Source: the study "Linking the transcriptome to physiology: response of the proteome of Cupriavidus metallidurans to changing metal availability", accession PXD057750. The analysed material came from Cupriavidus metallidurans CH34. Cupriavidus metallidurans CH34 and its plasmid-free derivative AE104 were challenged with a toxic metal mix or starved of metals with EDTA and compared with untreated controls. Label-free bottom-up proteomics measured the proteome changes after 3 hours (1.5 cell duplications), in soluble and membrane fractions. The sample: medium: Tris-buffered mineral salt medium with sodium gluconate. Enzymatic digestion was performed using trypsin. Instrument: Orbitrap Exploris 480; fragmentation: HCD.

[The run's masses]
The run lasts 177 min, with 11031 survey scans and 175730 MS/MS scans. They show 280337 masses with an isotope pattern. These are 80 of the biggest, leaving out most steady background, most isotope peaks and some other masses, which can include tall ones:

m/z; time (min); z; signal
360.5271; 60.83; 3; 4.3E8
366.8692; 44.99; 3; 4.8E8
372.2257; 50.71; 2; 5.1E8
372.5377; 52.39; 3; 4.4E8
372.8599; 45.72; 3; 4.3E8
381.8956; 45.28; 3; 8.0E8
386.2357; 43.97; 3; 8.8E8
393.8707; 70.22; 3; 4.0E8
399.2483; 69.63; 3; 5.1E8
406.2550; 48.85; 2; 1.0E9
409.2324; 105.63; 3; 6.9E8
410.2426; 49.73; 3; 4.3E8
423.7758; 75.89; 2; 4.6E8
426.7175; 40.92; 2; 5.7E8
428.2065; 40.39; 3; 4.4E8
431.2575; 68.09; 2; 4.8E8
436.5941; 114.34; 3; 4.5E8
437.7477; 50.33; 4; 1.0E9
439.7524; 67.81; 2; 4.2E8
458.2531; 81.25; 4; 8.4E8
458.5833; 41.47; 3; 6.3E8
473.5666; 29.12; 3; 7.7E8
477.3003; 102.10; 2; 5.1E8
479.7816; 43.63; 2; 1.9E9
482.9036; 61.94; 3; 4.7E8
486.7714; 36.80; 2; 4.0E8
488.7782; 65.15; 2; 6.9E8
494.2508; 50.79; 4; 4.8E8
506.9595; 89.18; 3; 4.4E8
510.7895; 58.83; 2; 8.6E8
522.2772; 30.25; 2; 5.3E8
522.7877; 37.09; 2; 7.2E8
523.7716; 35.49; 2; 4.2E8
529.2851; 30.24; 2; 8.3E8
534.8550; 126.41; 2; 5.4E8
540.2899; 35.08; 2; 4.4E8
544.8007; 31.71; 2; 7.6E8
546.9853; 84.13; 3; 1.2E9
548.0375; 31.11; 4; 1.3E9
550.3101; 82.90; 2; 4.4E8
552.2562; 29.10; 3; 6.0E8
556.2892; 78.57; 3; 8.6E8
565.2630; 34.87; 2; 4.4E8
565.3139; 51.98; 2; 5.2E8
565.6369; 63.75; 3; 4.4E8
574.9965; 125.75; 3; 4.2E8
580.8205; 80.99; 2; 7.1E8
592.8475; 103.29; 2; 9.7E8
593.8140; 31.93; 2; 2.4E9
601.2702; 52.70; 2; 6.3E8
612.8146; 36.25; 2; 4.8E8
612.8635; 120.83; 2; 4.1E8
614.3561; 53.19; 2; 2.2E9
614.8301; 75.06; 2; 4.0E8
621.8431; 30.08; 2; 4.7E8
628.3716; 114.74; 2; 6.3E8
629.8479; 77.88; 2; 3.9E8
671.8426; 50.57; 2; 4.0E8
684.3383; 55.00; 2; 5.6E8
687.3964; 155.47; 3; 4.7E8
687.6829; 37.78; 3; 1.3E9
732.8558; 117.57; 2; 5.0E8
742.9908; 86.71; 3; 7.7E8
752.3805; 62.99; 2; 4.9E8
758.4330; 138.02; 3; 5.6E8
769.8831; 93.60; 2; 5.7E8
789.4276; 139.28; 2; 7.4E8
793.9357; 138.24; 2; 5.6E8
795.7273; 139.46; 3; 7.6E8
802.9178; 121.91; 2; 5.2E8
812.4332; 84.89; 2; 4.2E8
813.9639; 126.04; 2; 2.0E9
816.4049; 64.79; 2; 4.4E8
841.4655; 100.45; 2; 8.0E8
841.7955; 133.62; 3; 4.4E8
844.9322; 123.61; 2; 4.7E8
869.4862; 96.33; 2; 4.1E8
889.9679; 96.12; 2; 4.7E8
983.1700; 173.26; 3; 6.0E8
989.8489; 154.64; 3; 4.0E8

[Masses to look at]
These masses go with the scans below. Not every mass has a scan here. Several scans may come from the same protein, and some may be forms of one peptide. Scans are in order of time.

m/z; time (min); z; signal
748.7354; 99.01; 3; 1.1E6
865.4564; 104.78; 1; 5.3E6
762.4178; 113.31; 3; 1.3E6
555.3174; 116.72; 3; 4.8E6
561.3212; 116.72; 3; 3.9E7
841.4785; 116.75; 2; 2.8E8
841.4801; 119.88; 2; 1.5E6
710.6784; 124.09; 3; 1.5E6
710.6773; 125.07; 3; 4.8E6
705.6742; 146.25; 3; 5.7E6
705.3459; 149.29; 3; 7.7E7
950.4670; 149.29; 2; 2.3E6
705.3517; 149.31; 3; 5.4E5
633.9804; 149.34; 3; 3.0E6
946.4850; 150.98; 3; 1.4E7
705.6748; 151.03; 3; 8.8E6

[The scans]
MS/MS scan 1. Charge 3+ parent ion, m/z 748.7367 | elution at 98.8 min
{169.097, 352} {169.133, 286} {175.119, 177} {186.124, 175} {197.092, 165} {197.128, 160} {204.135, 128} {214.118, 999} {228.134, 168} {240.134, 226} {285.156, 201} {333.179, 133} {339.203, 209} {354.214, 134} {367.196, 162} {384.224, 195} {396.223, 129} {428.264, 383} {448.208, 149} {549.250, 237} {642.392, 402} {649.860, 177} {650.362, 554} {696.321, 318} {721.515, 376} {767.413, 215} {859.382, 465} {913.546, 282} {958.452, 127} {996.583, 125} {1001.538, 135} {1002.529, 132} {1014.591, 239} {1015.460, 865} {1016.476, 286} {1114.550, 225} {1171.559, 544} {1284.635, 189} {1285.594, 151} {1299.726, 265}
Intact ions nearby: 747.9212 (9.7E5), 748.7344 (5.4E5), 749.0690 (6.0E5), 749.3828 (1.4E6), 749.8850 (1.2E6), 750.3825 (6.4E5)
Suggested sequence: EASM(ox)KDLTPAAVTGTLTIPVGR
Conf.: low, 60%
Lower-ranked matches: nothing close
Source protein: Aspartate-semialdehyde dehydrogenase (asd, Q1LKH8), if the peptide is right
Explained peaks: y1 175.119 | y4 428.264 | y6 642.392 | y9 913.546 | y10-H2O 996.583 | y10 1014.591
Apparently also in the isolation window: VNLGVGVYFTDEGK, 2+, precursor 749.38. Ions: y2 204.135 | b2 214.118 | y3 333.179 | b4 384.224 | y5 549.250 | y6 696.321 | y7 859.382 | y8 958.452 | y11 1171.559

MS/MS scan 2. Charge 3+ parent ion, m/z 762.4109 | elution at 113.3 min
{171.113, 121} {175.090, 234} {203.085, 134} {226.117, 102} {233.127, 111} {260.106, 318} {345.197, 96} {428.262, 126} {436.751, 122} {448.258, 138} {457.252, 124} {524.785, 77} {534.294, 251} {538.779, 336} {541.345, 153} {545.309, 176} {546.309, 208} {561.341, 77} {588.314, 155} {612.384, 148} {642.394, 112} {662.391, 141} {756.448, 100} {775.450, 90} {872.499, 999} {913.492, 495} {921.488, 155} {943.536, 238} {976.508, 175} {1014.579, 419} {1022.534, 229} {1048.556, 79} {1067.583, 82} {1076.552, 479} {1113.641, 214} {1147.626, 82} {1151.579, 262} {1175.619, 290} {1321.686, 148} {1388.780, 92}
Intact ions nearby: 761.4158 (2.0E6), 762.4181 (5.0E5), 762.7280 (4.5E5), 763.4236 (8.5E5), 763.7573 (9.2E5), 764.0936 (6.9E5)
Suggested sequence: EASMK(cam)DLTPAAVTGTLTIPVGR
Conf.: very low, 25%
Lower-ranked matches: (cam)-EASMKDLTPAAVTGTLTIPVGR [very low, 10%]
Too few site-determining ions to place the modification firmly.
Source protein: Aspartate-semialdehyde dehydrogenase (asd, Q1LKH8), if the peptide is right
Explained peaks under the best match: y4 428.262 | y5 541.345 | y6 642.394 | y16-NH3++ 775.450 | y10 1014.579

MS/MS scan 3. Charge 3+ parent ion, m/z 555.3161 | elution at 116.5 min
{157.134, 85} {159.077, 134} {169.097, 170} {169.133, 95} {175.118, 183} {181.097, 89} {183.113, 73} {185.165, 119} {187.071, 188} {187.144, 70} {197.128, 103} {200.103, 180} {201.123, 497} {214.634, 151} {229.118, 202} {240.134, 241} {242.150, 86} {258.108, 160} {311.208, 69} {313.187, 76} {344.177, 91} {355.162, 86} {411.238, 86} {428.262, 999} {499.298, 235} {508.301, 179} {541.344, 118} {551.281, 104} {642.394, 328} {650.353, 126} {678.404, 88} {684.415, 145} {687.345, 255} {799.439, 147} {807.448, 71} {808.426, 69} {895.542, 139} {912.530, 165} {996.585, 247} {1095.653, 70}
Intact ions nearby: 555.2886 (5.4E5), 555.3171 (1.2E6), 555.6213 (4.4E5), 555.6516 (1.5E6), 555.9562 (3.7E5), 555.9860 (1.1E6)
Suggested sequence: DLTPAAVTGT(-h2o)LTIPVGR
Conf.: medium, 75%
Lower-ranked matches: DLTPAAVT(-h2o)GTLTIPVGR [very low, 5%]
Too few site-determining ions to place the modification firmly.
Source protein: Aspartate-semialdehyde dehydrogenase (asd, Q1LKH8)
Explained peaks under the best match: internal-TG 159.077 | internal-PA 169.097 | internal-T(-h2o)L-CO 169.133 | y1 175.118 | internal-T(-h2o)L 197.128 | a2 201.123 | y4++ 214.634 | b2 229.118 | internal-PAA 240.134 | internal-AAV 242.150 | y6-NH3++ 313.187 | y4-NH3 411.238 | y4 428.262 | y5 541.344 | b6-H2O 551.281 | y6 642.394 | b7-H2O 650.353 | b9-H2O 808.426 | y9 895.542 | y10 996.585 | y11 1095.653

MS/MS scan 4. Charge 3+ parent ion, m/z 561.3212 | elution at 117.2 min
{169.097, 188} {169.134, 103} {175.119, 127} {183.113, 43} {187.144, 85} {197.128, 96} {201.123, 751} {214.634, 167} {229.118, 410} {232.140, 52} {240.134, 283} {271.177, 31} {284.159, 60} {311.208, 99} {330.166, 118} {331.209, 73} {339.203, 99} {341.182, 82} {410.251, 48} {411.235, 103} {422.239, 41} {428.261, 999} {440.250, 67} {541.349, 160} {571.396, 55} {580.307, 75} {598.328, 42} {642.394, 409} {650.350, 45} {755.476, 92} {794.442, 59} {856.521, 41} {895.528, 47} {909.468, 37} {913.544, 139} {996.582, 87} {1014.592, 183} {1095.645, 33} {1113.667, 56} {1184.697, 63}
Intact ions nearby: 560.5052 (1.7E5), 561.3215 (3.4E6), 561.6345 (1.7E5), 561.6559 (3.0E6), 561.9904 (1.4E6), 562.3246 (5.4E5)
Suggested sequence: DLTPAAVTGTLTIPVGR
Conf.: high, 99%
Lower-ranked matches: nothing close
Source protein: Aspartate-semialdehyde dehydrogenase (asd, Q1LKH8)
Explained peaks: internal-PA 169.097 | internal-PV-CO 169.134 | y1 175.119 | internal-PV 197.128 | a2 201.123 | y4++ 214.634 | b2 229.118 | y2 232.140 | internal-PAA 240.134 | y5++ 271.177 | b3 330.166 | y3 331.209 | internal-PAAV 339.203 | internal-TPAA 341.182 | y4-H2O 410.251 | y4-NH3 411.235 | y4 428.261 | internal-PAAVT 440.250 | y5 541.349 | y6 642.394 | b7-H2O 650.350 | y7 755.476 | y8 856.521 | y9-H2O 895.528 | b10-H2O 909.468 | y9 913.544 | y10-H2O 996.582 | y10 1014.592 | y11-H2O 1095.645 | y11 1113.667 | y12 1184.697

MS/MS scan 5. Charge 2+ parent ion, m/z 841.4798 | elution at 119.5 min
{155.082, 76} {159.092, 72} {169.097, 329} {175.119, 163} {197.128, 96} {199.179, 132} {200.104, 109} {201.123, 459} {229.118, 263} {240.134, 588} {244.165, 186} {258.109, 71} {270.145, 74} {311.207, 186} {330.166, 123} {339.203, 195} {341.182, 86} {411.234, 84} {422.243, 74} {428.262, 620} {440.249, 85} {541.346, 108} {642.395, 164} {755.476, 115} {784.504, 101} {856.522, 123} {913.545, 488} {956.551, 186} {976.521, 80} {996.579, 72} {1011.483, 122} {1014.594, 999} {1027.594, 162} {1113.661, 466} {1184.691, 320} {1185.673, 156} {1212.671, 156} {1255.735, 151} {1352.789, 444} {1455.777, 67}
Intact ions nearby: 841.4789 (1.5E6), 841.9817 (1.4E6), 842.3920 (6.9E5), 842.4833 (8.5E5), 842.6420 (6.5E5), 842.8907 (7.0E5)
The same neutral mass as scan 4, at another charge, but 2 min later. Recurring here: scan 4's y5, y6, y7, y8, y9, y10, y11 and y12.
Suggested sequence: DLTPAAVTGTLTIPVGR
Conf.: high, 99%
Lower-ranked matches: nothing close
Source protein: Aspartate-semialdehyde dehydrogenase (asd, Q1LKH8)
Explained peaks: internal-PA 169.097 | y1 175.119 | internal-PV 197.128 | a2 201.123 | b2 229.118 | internal-PAA 240.134 | internal-TPA 270.145 | b3 330.166 | internal-PAAV 339.203 | internal-TPAA 341.182 | y4-NH3 411.234 | y4 428.262 | internal-PAAVT 440.249 | y5 541.346 | y6 642.395 | y7 755.476 | y8 856.522 | y9 913.545 | y10-H2O 996.579 | y10 1014.594 | y11 1113.661 | y12 1184.691 | y13 1255.735 | y14 1352.789

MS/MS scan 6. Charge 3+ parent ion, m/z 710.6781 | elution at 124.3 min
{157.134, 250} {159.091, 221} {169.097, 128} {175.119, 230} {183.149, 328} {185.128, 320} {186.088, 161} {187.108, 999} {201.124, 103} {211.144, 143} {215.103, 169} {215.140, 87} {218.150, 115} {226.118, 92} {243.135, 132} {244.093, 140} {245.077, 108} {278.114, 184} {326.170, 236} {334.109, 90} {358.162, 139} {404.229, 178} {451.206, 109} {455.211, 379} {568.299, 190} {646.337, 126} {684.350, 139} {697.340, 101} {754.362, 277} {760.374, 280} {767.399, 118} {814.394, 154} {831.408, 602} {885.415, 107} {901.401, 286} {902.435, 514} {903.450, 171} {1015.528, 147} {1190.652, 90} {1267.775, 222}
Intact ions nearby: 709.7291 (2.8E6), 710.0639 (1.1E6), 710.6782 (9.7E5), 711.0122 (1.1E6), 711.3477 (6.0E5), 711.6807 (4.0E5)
Suggested sequence: DVPLDEIEGM(ox)LAANNQWAK
Conf.: fairly high, 90%
Lower-ranked matches: nothing close
Source protein: Aspartate-semialdehyde dehydrogenase (asd, Q1LKH8)
Explained peaks: internal-LA-CO 157.134 | W immonium 159.091 | internal-PL-CO 183.149 | internal-LA 185.128 | internal-AN 186.088 | a2 187.108 | y2-NH3 201.124 | internal-PL 211.144 | b2 215.103 | internal-EI-CO 215.140 | y2 218.150 | internal-EI 243.135 | internal-DE 245.077 | internal-PLD 326.170 | internal-EGM(ox) 334.109 | internal-LDE 358.162 | y3 404.229 | internal-PLDE 455.211 | internal-PLDEI 568.299 | y5 646.337 | internal-PLDEIE 697.340 | y6 760.374 | y7-NH3 814.394 | y7 831.408 | y8-NH3 885.415 | y8 902.435 | y9 1015.528

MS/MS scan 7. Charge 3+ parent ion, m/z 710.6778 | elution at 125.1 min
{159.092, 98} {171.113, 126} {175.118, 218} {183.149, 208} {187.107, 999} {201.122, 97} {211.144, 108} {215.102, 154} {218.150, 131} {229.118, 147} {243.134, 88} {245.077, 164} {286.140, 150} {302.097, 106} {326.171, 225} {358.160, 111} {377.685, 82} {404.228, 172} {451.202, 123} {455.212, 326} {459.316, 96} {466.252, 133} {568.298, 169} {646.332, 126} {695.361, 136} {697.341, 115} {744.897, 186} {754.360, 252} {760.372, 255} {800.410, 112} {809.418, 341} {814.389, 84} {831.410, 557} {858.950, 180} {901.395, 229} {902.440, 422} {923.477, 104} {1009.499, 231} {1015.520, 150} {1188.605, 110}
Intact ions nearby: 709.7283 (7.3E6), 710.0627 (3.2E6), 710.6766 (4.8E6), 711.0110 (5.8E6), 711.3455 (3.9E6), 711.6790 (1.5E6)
Same precursor as scan 6. Shared peaks include that scan's b2, y2, y3, y5, y6, y7 and y8.
Suggested sequence: DVPLDEIEGM(ox)LAANNQWAK
Conf.: fairly high, 90%
Lower-ranked matches: nothing close
Source protein: Aspartate-semialdehyde dehydrogenase (asd, Q1LKH8)
Explained peaks: W immonium 159.092 | internal-PL-CO 183.149 | a2 187.107 | y2-NH3 201.122 | internal-PL 211.144 | b2 215.102 | y2 218.150 | internal-LD 229.118 | internal-EI 243.134 | internal-DE 245.077 | internal-PLD 326.171 | internal-LDE 358.160 | y3 404.228 | internal-PLDE 455.212 | internal-PLDEI 568.298 | y5 646.332 | internal-PLDEIE 697.341 | y6 760.372 | y7-NH3 814.389 | y7 831.410 | y8 902.440

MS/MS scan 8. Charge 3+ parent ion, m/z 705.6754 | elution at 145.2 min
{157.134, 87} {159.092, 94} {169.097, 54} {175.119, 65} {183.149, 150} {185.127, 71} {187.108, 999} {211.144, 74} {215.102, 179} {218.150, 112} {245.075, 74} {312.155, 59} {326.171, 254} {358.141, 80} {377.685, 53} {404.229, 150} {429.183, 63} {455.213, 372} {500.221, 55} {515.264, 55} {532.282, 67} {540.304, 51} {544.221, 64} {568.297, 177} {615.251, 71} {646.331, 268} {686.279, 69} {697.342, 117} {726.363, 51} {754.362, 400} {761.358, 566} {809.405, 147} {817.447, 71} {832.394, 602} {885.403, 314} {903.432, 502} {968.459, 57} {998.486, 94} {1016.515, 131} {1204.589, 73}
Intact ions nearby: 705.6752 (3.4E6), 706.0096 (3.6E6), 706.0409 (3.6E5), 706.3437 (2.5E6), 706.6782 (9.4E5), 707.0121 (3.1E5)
Against scan 7, this peptide measures about 15.01 Da lighter. Recurring here: that scan's b2, y2, y3 and y5.
Suggested sequence: DVPLDEIEGMLAAN(deam)NQWAK
Conf.: fairly high, 95%
Lower-ranked matches: nothing close
Source protein: Aspartate-semialdehyde dehydrogenase (asd, Q1LKH8)
Explained peaks: internal-LA-CO 157.134 | W immonium 159.092 | internal-PL-CO 183.149 | internal-LA 185.127 | a2 187.108 | internal-PL 211.144 | b2 215.102 | y2 218.150 | internal-DE 245.075 | b3 312.155 | internal-PLD 326.171 | y3 404.229 | internal-PLDE 455.213 | y4-NH3 515.264 | internal-PLDEI 568.297 | y5 646.331 | internal-PLDEIE 697.342 | y6 761.358 | y7 832.394 | y8 903.432 | b9 968.459 | y9 1016.515 | y11 1204.589

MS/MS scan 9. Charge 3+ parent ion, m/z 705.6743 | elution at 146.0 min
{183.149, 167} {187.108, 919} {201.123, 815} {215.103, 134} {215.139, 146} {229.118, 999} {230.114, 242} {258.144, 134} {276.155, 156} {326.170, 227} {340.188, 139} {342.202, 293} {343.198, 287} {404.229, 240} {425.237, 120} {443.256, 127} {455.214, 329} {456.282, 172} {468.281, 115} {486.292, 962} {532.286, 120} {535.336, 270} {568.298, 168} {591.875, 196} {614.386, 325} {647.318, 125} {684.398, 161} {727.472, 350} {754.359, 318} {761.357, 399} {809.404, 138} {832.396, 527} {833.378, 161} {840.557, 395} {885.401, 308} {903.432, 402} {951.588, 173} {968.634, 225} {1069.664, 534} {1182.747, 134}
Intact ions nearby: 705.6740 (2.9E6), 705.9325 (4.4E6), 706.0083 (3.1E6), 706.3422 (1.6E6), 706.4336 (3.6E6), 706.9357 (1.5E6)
Same precursor as scan 8. A modification may sit on another residue here, which would move the fragments between the two sites. Shared peaks include scan 8's b2, y3, y6, y7 and y8.
Suggested sequence: DVPLDEIEGMLAANN(deam)QWAK
Conf.: fairly high, 85%
Lower-ranked matches: nothing close
Source protein: Aspartate-semialdehyde dehydrogenase (asd, Q1LKH8)
Explained peaks: a2 187.108 | y2-NH3 201.123 | b2 215.103 | internal-PLD 326.170 | y3 404.229 | b4 425.237 | internal-PLDE 455.214 | y4 532.286 | internal-PLDEI 568.298 | y5 647.318 | y6 761.357 | y7 832.396 | y8 903.432

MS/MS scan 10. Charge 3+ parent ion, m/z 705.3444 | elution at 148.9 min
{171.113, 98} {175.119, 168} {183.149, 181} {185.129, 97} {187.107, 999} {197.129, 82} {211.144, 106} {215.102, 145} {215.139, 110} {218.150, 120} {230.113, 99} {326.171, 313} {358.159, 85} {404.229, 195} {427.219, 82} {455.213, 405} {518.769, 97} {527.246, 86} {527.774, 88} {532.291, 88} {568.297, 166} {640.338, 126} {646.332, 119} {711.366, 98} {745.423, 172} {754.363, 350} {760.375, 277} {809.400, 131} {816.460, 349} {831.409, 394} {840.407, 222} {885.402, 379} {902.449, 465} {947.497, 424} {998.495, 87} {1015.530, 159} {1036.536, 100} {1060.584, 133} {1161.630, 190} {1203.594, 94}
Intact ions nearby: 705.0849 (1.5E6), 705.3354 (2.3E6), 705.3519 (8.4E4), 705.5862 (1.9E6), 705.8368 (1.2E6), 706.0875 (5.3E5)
Relative to scan 9, the neutral mass is about 0.99 Da lighter. Shared peaks include that scan's b2, y3 and y4. Shifted by that mass: that scan's y5 to 646.332, y6 to 760.375, y7 to 831.409, y8 to 902.449.
Suggested sequence: DVPLDEIEGMLAANNQWAK
Conf.: high, 99%
Lower-ranked matches: nothing close
Source protein: Aspartate-semialdehyde dehydrogenase (asd, Q1LKH8)
Explained peaks: a2 187.107 | b2 215.102 | y2 218.150 | internal-PLD 326.171 | internal-LDE 358.159 | y3 404.229 | internal-PLDE 455.213 | y4 532.291 | internal-PLDEI 568.297 | y5 646.332 | y6 760.375 | y7 831.409 | y8 902.449 | y9-NH3 998.495 | y9 1015.530 | y11 1203.594

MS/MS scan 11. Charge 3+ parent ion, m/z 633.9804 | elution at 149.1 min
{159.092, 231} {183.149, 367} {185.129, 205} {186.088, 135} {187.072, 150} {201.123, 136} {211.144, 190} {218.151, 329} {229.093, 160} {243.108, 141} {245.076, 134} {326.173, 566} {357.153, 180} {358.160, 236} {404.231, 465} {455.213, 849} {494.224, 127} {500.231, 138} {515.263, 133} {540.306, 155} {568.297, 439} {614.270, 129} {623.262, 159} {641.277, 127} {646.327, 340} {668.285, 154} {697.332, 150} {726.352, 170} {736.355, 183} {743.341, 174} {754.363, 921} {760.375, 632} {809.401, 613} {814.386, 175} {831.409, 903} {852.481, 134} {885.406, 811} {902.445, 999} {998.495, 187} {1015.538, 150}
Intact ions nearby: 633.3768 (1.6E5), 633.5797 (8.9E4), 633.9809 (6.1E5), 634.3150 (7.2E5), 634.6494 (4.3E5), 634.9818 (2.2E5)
Relative to scan 10, this peptide measures about 214.09 Da lighter. Recurring here: scan 10's y2, y3, y5, y6, y7, y8 and y9.
Suggested sequence: PLDEIEGMLAANNQWAK
Conf.: high, 99%
Lower-ranked matches: nothing close
Source protein: Aspartate-semialdehyde dehydrogenase (asd, Q1LKH8)
Explained peaks: W immonium 159.092 | a2 183.149 | internal-LA 185.129 | internal-AN 186.088 | internal-EG 187.072 | y2-NH3 201.123 | b2 211.144 | y2 218.151 | internal-NN 229.093 | internal-NQ 243.108 | internal-DE 245.076 | b3 326.173 | internal-NNQ 357.153 | internal-LDE 358.160 | y3 404.231 | b4 455.213 | y4-NH3 515.263 | a5 540.306 | b5 568.297 | y5 646.327 | b6 697.332 | b7-H2O 736.355 | y6-NH3 743.341 | b7 754.363 | y6 760.375 | y7-NH3 814.386 | y7 831.409 | b8 885.406 | y8 902.445 | b9 998.495 | y9 1015.538

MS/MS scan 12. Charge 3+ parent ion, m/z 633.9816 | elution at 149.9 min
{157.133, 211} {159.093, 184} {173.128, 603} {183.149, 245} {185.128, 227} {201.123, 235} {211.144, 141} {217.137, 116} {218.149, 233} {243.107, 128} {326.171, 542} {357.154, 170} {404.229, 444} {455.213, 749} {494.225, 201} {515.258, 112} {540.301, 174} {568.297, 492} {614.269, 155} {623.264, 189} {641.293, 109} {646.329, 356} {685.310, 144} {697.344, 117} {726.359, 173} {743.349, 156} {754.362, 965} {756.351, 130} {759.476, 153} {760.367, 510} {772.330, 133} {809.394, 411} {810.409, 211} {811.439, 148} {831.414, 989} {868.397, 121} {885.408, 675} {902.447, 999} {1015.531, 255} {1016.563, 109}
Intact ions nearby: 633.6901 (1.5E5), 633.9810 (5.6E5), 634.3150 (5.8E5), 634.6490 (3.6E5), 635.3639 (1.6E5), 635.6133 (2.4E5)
Same precursor as scan 11. Recurring here: scan 11's b8, y2, y3, y5, y6, y7, y8 and y9.
Suggested sequence: PLDEIEGMLAANNQWAK
Conf.: high, 99%
Lower-ranked matches: nothing close
Source protein: Aspartate-semialdehyde dehydrogenase (asd, Q1LKH8)
Explained peaks: internal-LA-CO 157.133 | W immonium 159.093 | a2 183.149 | internal-LA 185.128 | y2-NH3 201.123 | b2 211.144 | y2 218.149 | internal-NQ 243.107 | b3 326.171 | internal-NNQ 357.154 | y3 404.229 | b4 455.213 | y4-NH3 515.258 | a5 540.301 | b5 568.297 | y5 646.329 | b6 697.344 | y6-NH3 743.349 | b7 754.362 | y6 760.367 | y7 831.414 | b8 885.408 | y8 902.447 | y9 1015.531

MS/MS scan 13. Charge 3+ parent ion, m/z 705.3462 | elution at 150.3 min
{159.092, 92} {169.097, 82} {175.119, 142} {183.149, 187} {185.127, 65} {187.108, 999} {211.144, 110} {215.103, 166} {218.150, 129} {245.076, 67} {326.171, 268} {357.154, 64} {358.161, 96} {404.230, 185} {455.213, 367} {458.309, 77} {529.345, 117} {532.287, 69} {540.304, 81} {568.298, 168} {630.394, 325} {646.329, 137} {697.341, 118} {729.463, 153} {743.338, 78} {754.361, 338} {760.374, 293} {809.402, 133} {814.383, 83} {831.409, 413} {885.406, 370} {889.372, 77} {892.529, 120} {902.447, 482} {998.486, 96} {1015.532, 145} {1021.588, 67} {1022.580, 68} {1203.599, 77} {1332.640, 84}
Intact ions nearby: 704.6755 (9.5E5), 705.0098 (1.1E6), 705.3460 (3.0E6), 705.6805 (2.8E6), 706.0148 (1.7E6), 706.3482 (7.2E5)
The same precursor as scan 10. Shared peaks include scan 10's y3, y4, y5, y6, y7, y8, y9 and y11.
Suggested sequence: DVPLDEIEGMLAANNQWAK
Conf.: high, 99%
Lower-ranked matches: nothing close
Source protein: Aspartate-semialdehyde dehydrogenase (asd, Q1LKH8)
Explained peaks: W immonium 159.092 | internal-PL-CO 183.149 | internal-LA 185.127 | a2 187.108 | internal-PL 211.144 | b2 215.103 | y2 218.150 | internal-DE 245.076 | internal-PLD 326.171 | internal-NNQ 357.154 | internal-LDE 358.161 | y3 404.230 | internal-PLDE 455.213 | y4 532.287 | internal-PLDEI 568.298 | y5 646.329 | internal-PLDEIE 697.341 | y6 760.374 | y7-NH3 814.383 | y7 831.409 | y8 902.447 | y9 1015.532 | y11 1203.599 | y12 1332.640
Apparently also in the isolation window: LDDAGM(ox)AAQMAEYVTAAVLR, 3+, precursor 704.68. Ions: y1 175.119 | y4 458.309 | y5 529.345 | y6 630.394 | y7 729.463 | b9 889.372 | y8 892.529

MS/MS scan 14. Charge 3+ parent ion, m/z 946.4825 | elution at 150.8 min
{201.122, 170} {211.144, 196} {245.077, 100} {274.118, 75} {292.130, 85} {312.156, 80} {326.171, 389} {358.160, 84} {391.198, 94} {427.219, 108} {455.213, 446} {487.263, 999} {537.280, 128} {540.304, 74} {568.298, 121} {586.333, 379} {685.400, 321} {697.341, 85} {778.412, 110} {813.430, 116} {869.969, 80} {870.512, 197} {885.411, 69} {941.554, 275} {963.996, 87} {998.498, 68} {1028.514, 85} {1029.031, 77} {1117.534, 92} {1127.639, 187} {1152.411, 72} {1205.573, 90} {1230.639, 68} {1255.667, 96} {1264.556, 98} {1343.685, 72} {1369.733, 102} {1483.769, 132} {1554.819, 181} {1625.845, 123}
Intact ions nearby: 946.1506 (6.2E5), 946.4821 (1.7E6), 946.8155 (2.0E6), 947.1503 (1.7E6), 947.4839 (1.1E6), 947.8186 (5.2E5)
Against scan 13, the neutral mass is about 723.41 Da heavier. Shifted by that mass: that scan's y2 to 941.554 (y8 here), y3 to 1127.639 (y9 here), y5 to 1369.733 (y11 here), y6 to 1483.769 (y12 here), y7 to 1554.819 (y13 here).
Suggested sequence: DVPLDEIEGMLAANNQWAK(cam)VVPNTR
Conf.: fairly high, 90%
Lower-ranked matches: nothing close
Source protein: Aspartate-semialdehyde dehydrogenase (asd, Q1LKH8)
Explained peaks: internal-PL 211.144 | internal-DE 245.077 | b3 312.156 | internal-PLD 326.171 | internal-LDE 358.160 | internal-PLDE 455.213 | y4 487.263 | internal-PLDEI 568.298 | y5 586.333 | y6 685.400 | internal-PLDEIE 697.341 | y14++ 813.430 | y15++ 869.969 | y7 870.512 | y8 941.554 | y17++ 963.996 | y18++ 1028.514 | b20-H2O++ 1117.534 | y9 1127.639 | y10 1255.667 | y11 1369.733 | y12 1483.769 | y13 1554.819 | y14 1625.845

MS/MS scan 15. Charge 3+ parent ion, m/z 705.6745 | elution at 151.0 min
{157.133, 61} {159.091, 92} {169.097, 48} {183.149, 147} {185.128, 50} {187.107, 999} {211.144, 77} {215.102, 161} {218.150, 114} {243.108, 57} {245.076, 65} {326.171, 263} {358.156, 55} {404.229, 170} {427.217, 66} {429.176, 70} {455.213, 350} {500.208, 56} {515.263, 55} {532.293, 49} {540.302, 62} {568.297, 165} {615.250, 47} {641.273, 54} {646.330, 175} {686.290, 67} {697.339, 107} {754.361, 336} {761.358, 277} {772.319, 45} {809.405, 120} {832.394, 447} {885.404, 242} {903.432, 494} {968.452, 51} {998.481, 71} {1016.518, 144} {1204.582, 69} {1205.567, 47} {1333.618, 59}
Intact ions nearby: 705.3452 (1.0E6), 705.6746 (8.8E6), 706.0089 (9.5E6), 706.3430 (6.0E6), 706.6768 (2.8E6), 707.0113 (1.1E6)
The same precursor as scan 9, but 5 min later. A modification may sit on another residue here, which would move the fragments between the two sites. Recurring here: scan 9's b2, y3, y4, y6, y7 and y8.
Suggested sequence: DVPLDEIEGMLAAN(deam)NQWAK
Conf.: fairly high, 95%
Lower-ranked matches: nothing close
Source protein: Aspartate-semialdehyde dehydrogenase (asd, Q1LKH8)
Explained peaks: internal-LA-CO 157.133 | W immonium 159.091 | internal-PL-CO 183.149 | internal-LA 185.128 | a2 187.107 | internal-PL 211.144 | b2 215.102 | y2 218.150 | internal-NQ 243.108 | internal-DE 245.076 | internal-PLD 326.171 | y3 404.229 | internal-AN(deam)NQ 429.176 | internal-PLDE 455.213 | y4-NH3 515.263 | y4 532.293 | internal-PLDEI 568.297 | y5 646.330 | internal-PLDEIE 697.339 | y6 761.358 | y7 832.394 | y8 903.432 | b9 968.452 | y9 1016.518 | y11 1204.582 | y12 1333.618

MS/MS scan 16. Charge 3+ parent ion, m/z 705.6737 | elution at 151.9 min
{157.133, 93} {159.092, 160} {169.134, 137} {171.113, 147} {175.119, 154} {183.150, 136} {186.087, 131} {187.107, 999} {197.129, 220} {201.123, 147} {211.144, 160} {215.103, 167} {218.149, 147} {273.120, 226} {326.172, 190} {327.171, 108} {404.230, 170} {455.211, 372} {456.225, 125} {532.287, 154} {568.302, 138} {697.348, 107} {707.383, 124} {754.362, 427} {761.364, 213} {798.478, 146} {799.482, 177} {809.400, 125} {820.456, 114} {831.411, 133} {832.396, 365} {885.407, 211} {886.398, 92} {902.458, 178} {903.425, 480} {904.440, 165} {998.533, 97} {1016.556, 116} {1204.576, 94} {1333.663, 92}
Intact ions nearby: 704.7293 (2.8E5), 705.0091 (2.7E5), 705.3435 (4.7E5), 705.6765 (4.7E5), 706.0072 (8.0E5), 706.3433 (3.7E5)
Same precursor as scan 9, but 6 min later. The peaks in common include that scan's b2, y3, y4, y6, y7 and y8.
Suggested sequence: DVPLDEIEGMLAANN(deam)QWAK
Conf.: low, 50%
Lower-ranked matches: DVPLDEIEGMLAAN(deam)NQWAK [very low, 35%]
Too few site-determining ions to place the modification firmly.
Source protein: Aspartate-semialdehyde dehydrogenase (asd, Q1LKH8)
Explained peaks under the best match: W immonium 159.092 | internal-VP-CO 169.134 | internal-PL-CO 183.150 | internal-AN 186.087 | a2 187.107 | internal-VP 197.129 | y2-NH3 201.123 | internal-PL 211.144 | b2 215.103 | y2 218.149 | internal-PLD 326.172 | y3 404.230 | internal-PLDE 455.211 | y4 532.287 | internal-PLDEI 568.302 | y6 761.364 | y7 832.396 | y8-NH3 886.398 | y8 903.425 | y11 1204.576

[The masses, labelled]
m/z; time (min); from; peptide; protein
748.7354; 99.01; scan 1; EASM(ox)KDLTPAAVTGTLTIPVGR (uncertain); asd, if the peptide is right
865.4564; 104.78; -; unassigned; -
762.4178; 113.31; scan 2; EASMK(cam)DLTPAAVTGTLTIPVGR (only a guess); asd, if the peptide is right
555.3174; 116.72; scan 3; DLTPAAVTGT(-h2o)LTIPVGR (site uncertain); asd
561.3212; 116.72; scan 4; DLTPAAVTGTLTIPVGR; asd
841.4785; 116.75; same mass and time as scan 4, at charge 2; DLTPAAVTGTLTIPVGR; asd
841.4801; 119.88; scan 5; DLTPAAVTGTLTIPVGR; asd
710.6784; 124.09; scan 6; DVPLDEIEGM(ox)LAANNQWAK; asd
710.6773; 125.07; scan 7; DVPLDEIEGM(ox)LAANNQWAK; asd
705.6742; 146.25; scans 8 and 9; DVPLDEIEGMLAAN(deam)NQWAK; asd
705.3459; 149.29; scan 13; DVPLDEIEGMLAANNQWAK; asd
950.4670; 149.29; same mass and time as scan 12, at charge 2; PLDEIEGMLAANNQWAK; asd
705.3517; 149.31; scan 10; DVPLDEIEGMLAANNQWAK; asd
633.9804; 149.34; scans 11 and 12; PLDEIEGMLAANNQWAK; asd
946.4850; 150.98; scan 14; DVPLDEIEGMLAANNQWAK(cam)VVPNTR; asd
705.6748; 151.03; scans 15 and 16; DVPLDEIEGMLAAN(deam)NQWAK; asd

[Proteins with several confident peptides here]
- Scans 3, 4, 5, 6, 7, 8, 9, 10, 11, 12, 13, 14, 15 and 16: 4 peptides of Aspartate-semialdehyde dehydrogenase (asd, Q1LKH8). These scans cover residues 294-318 and 324-340 of its 378 residues. Scans 1 and 2 may belong here too.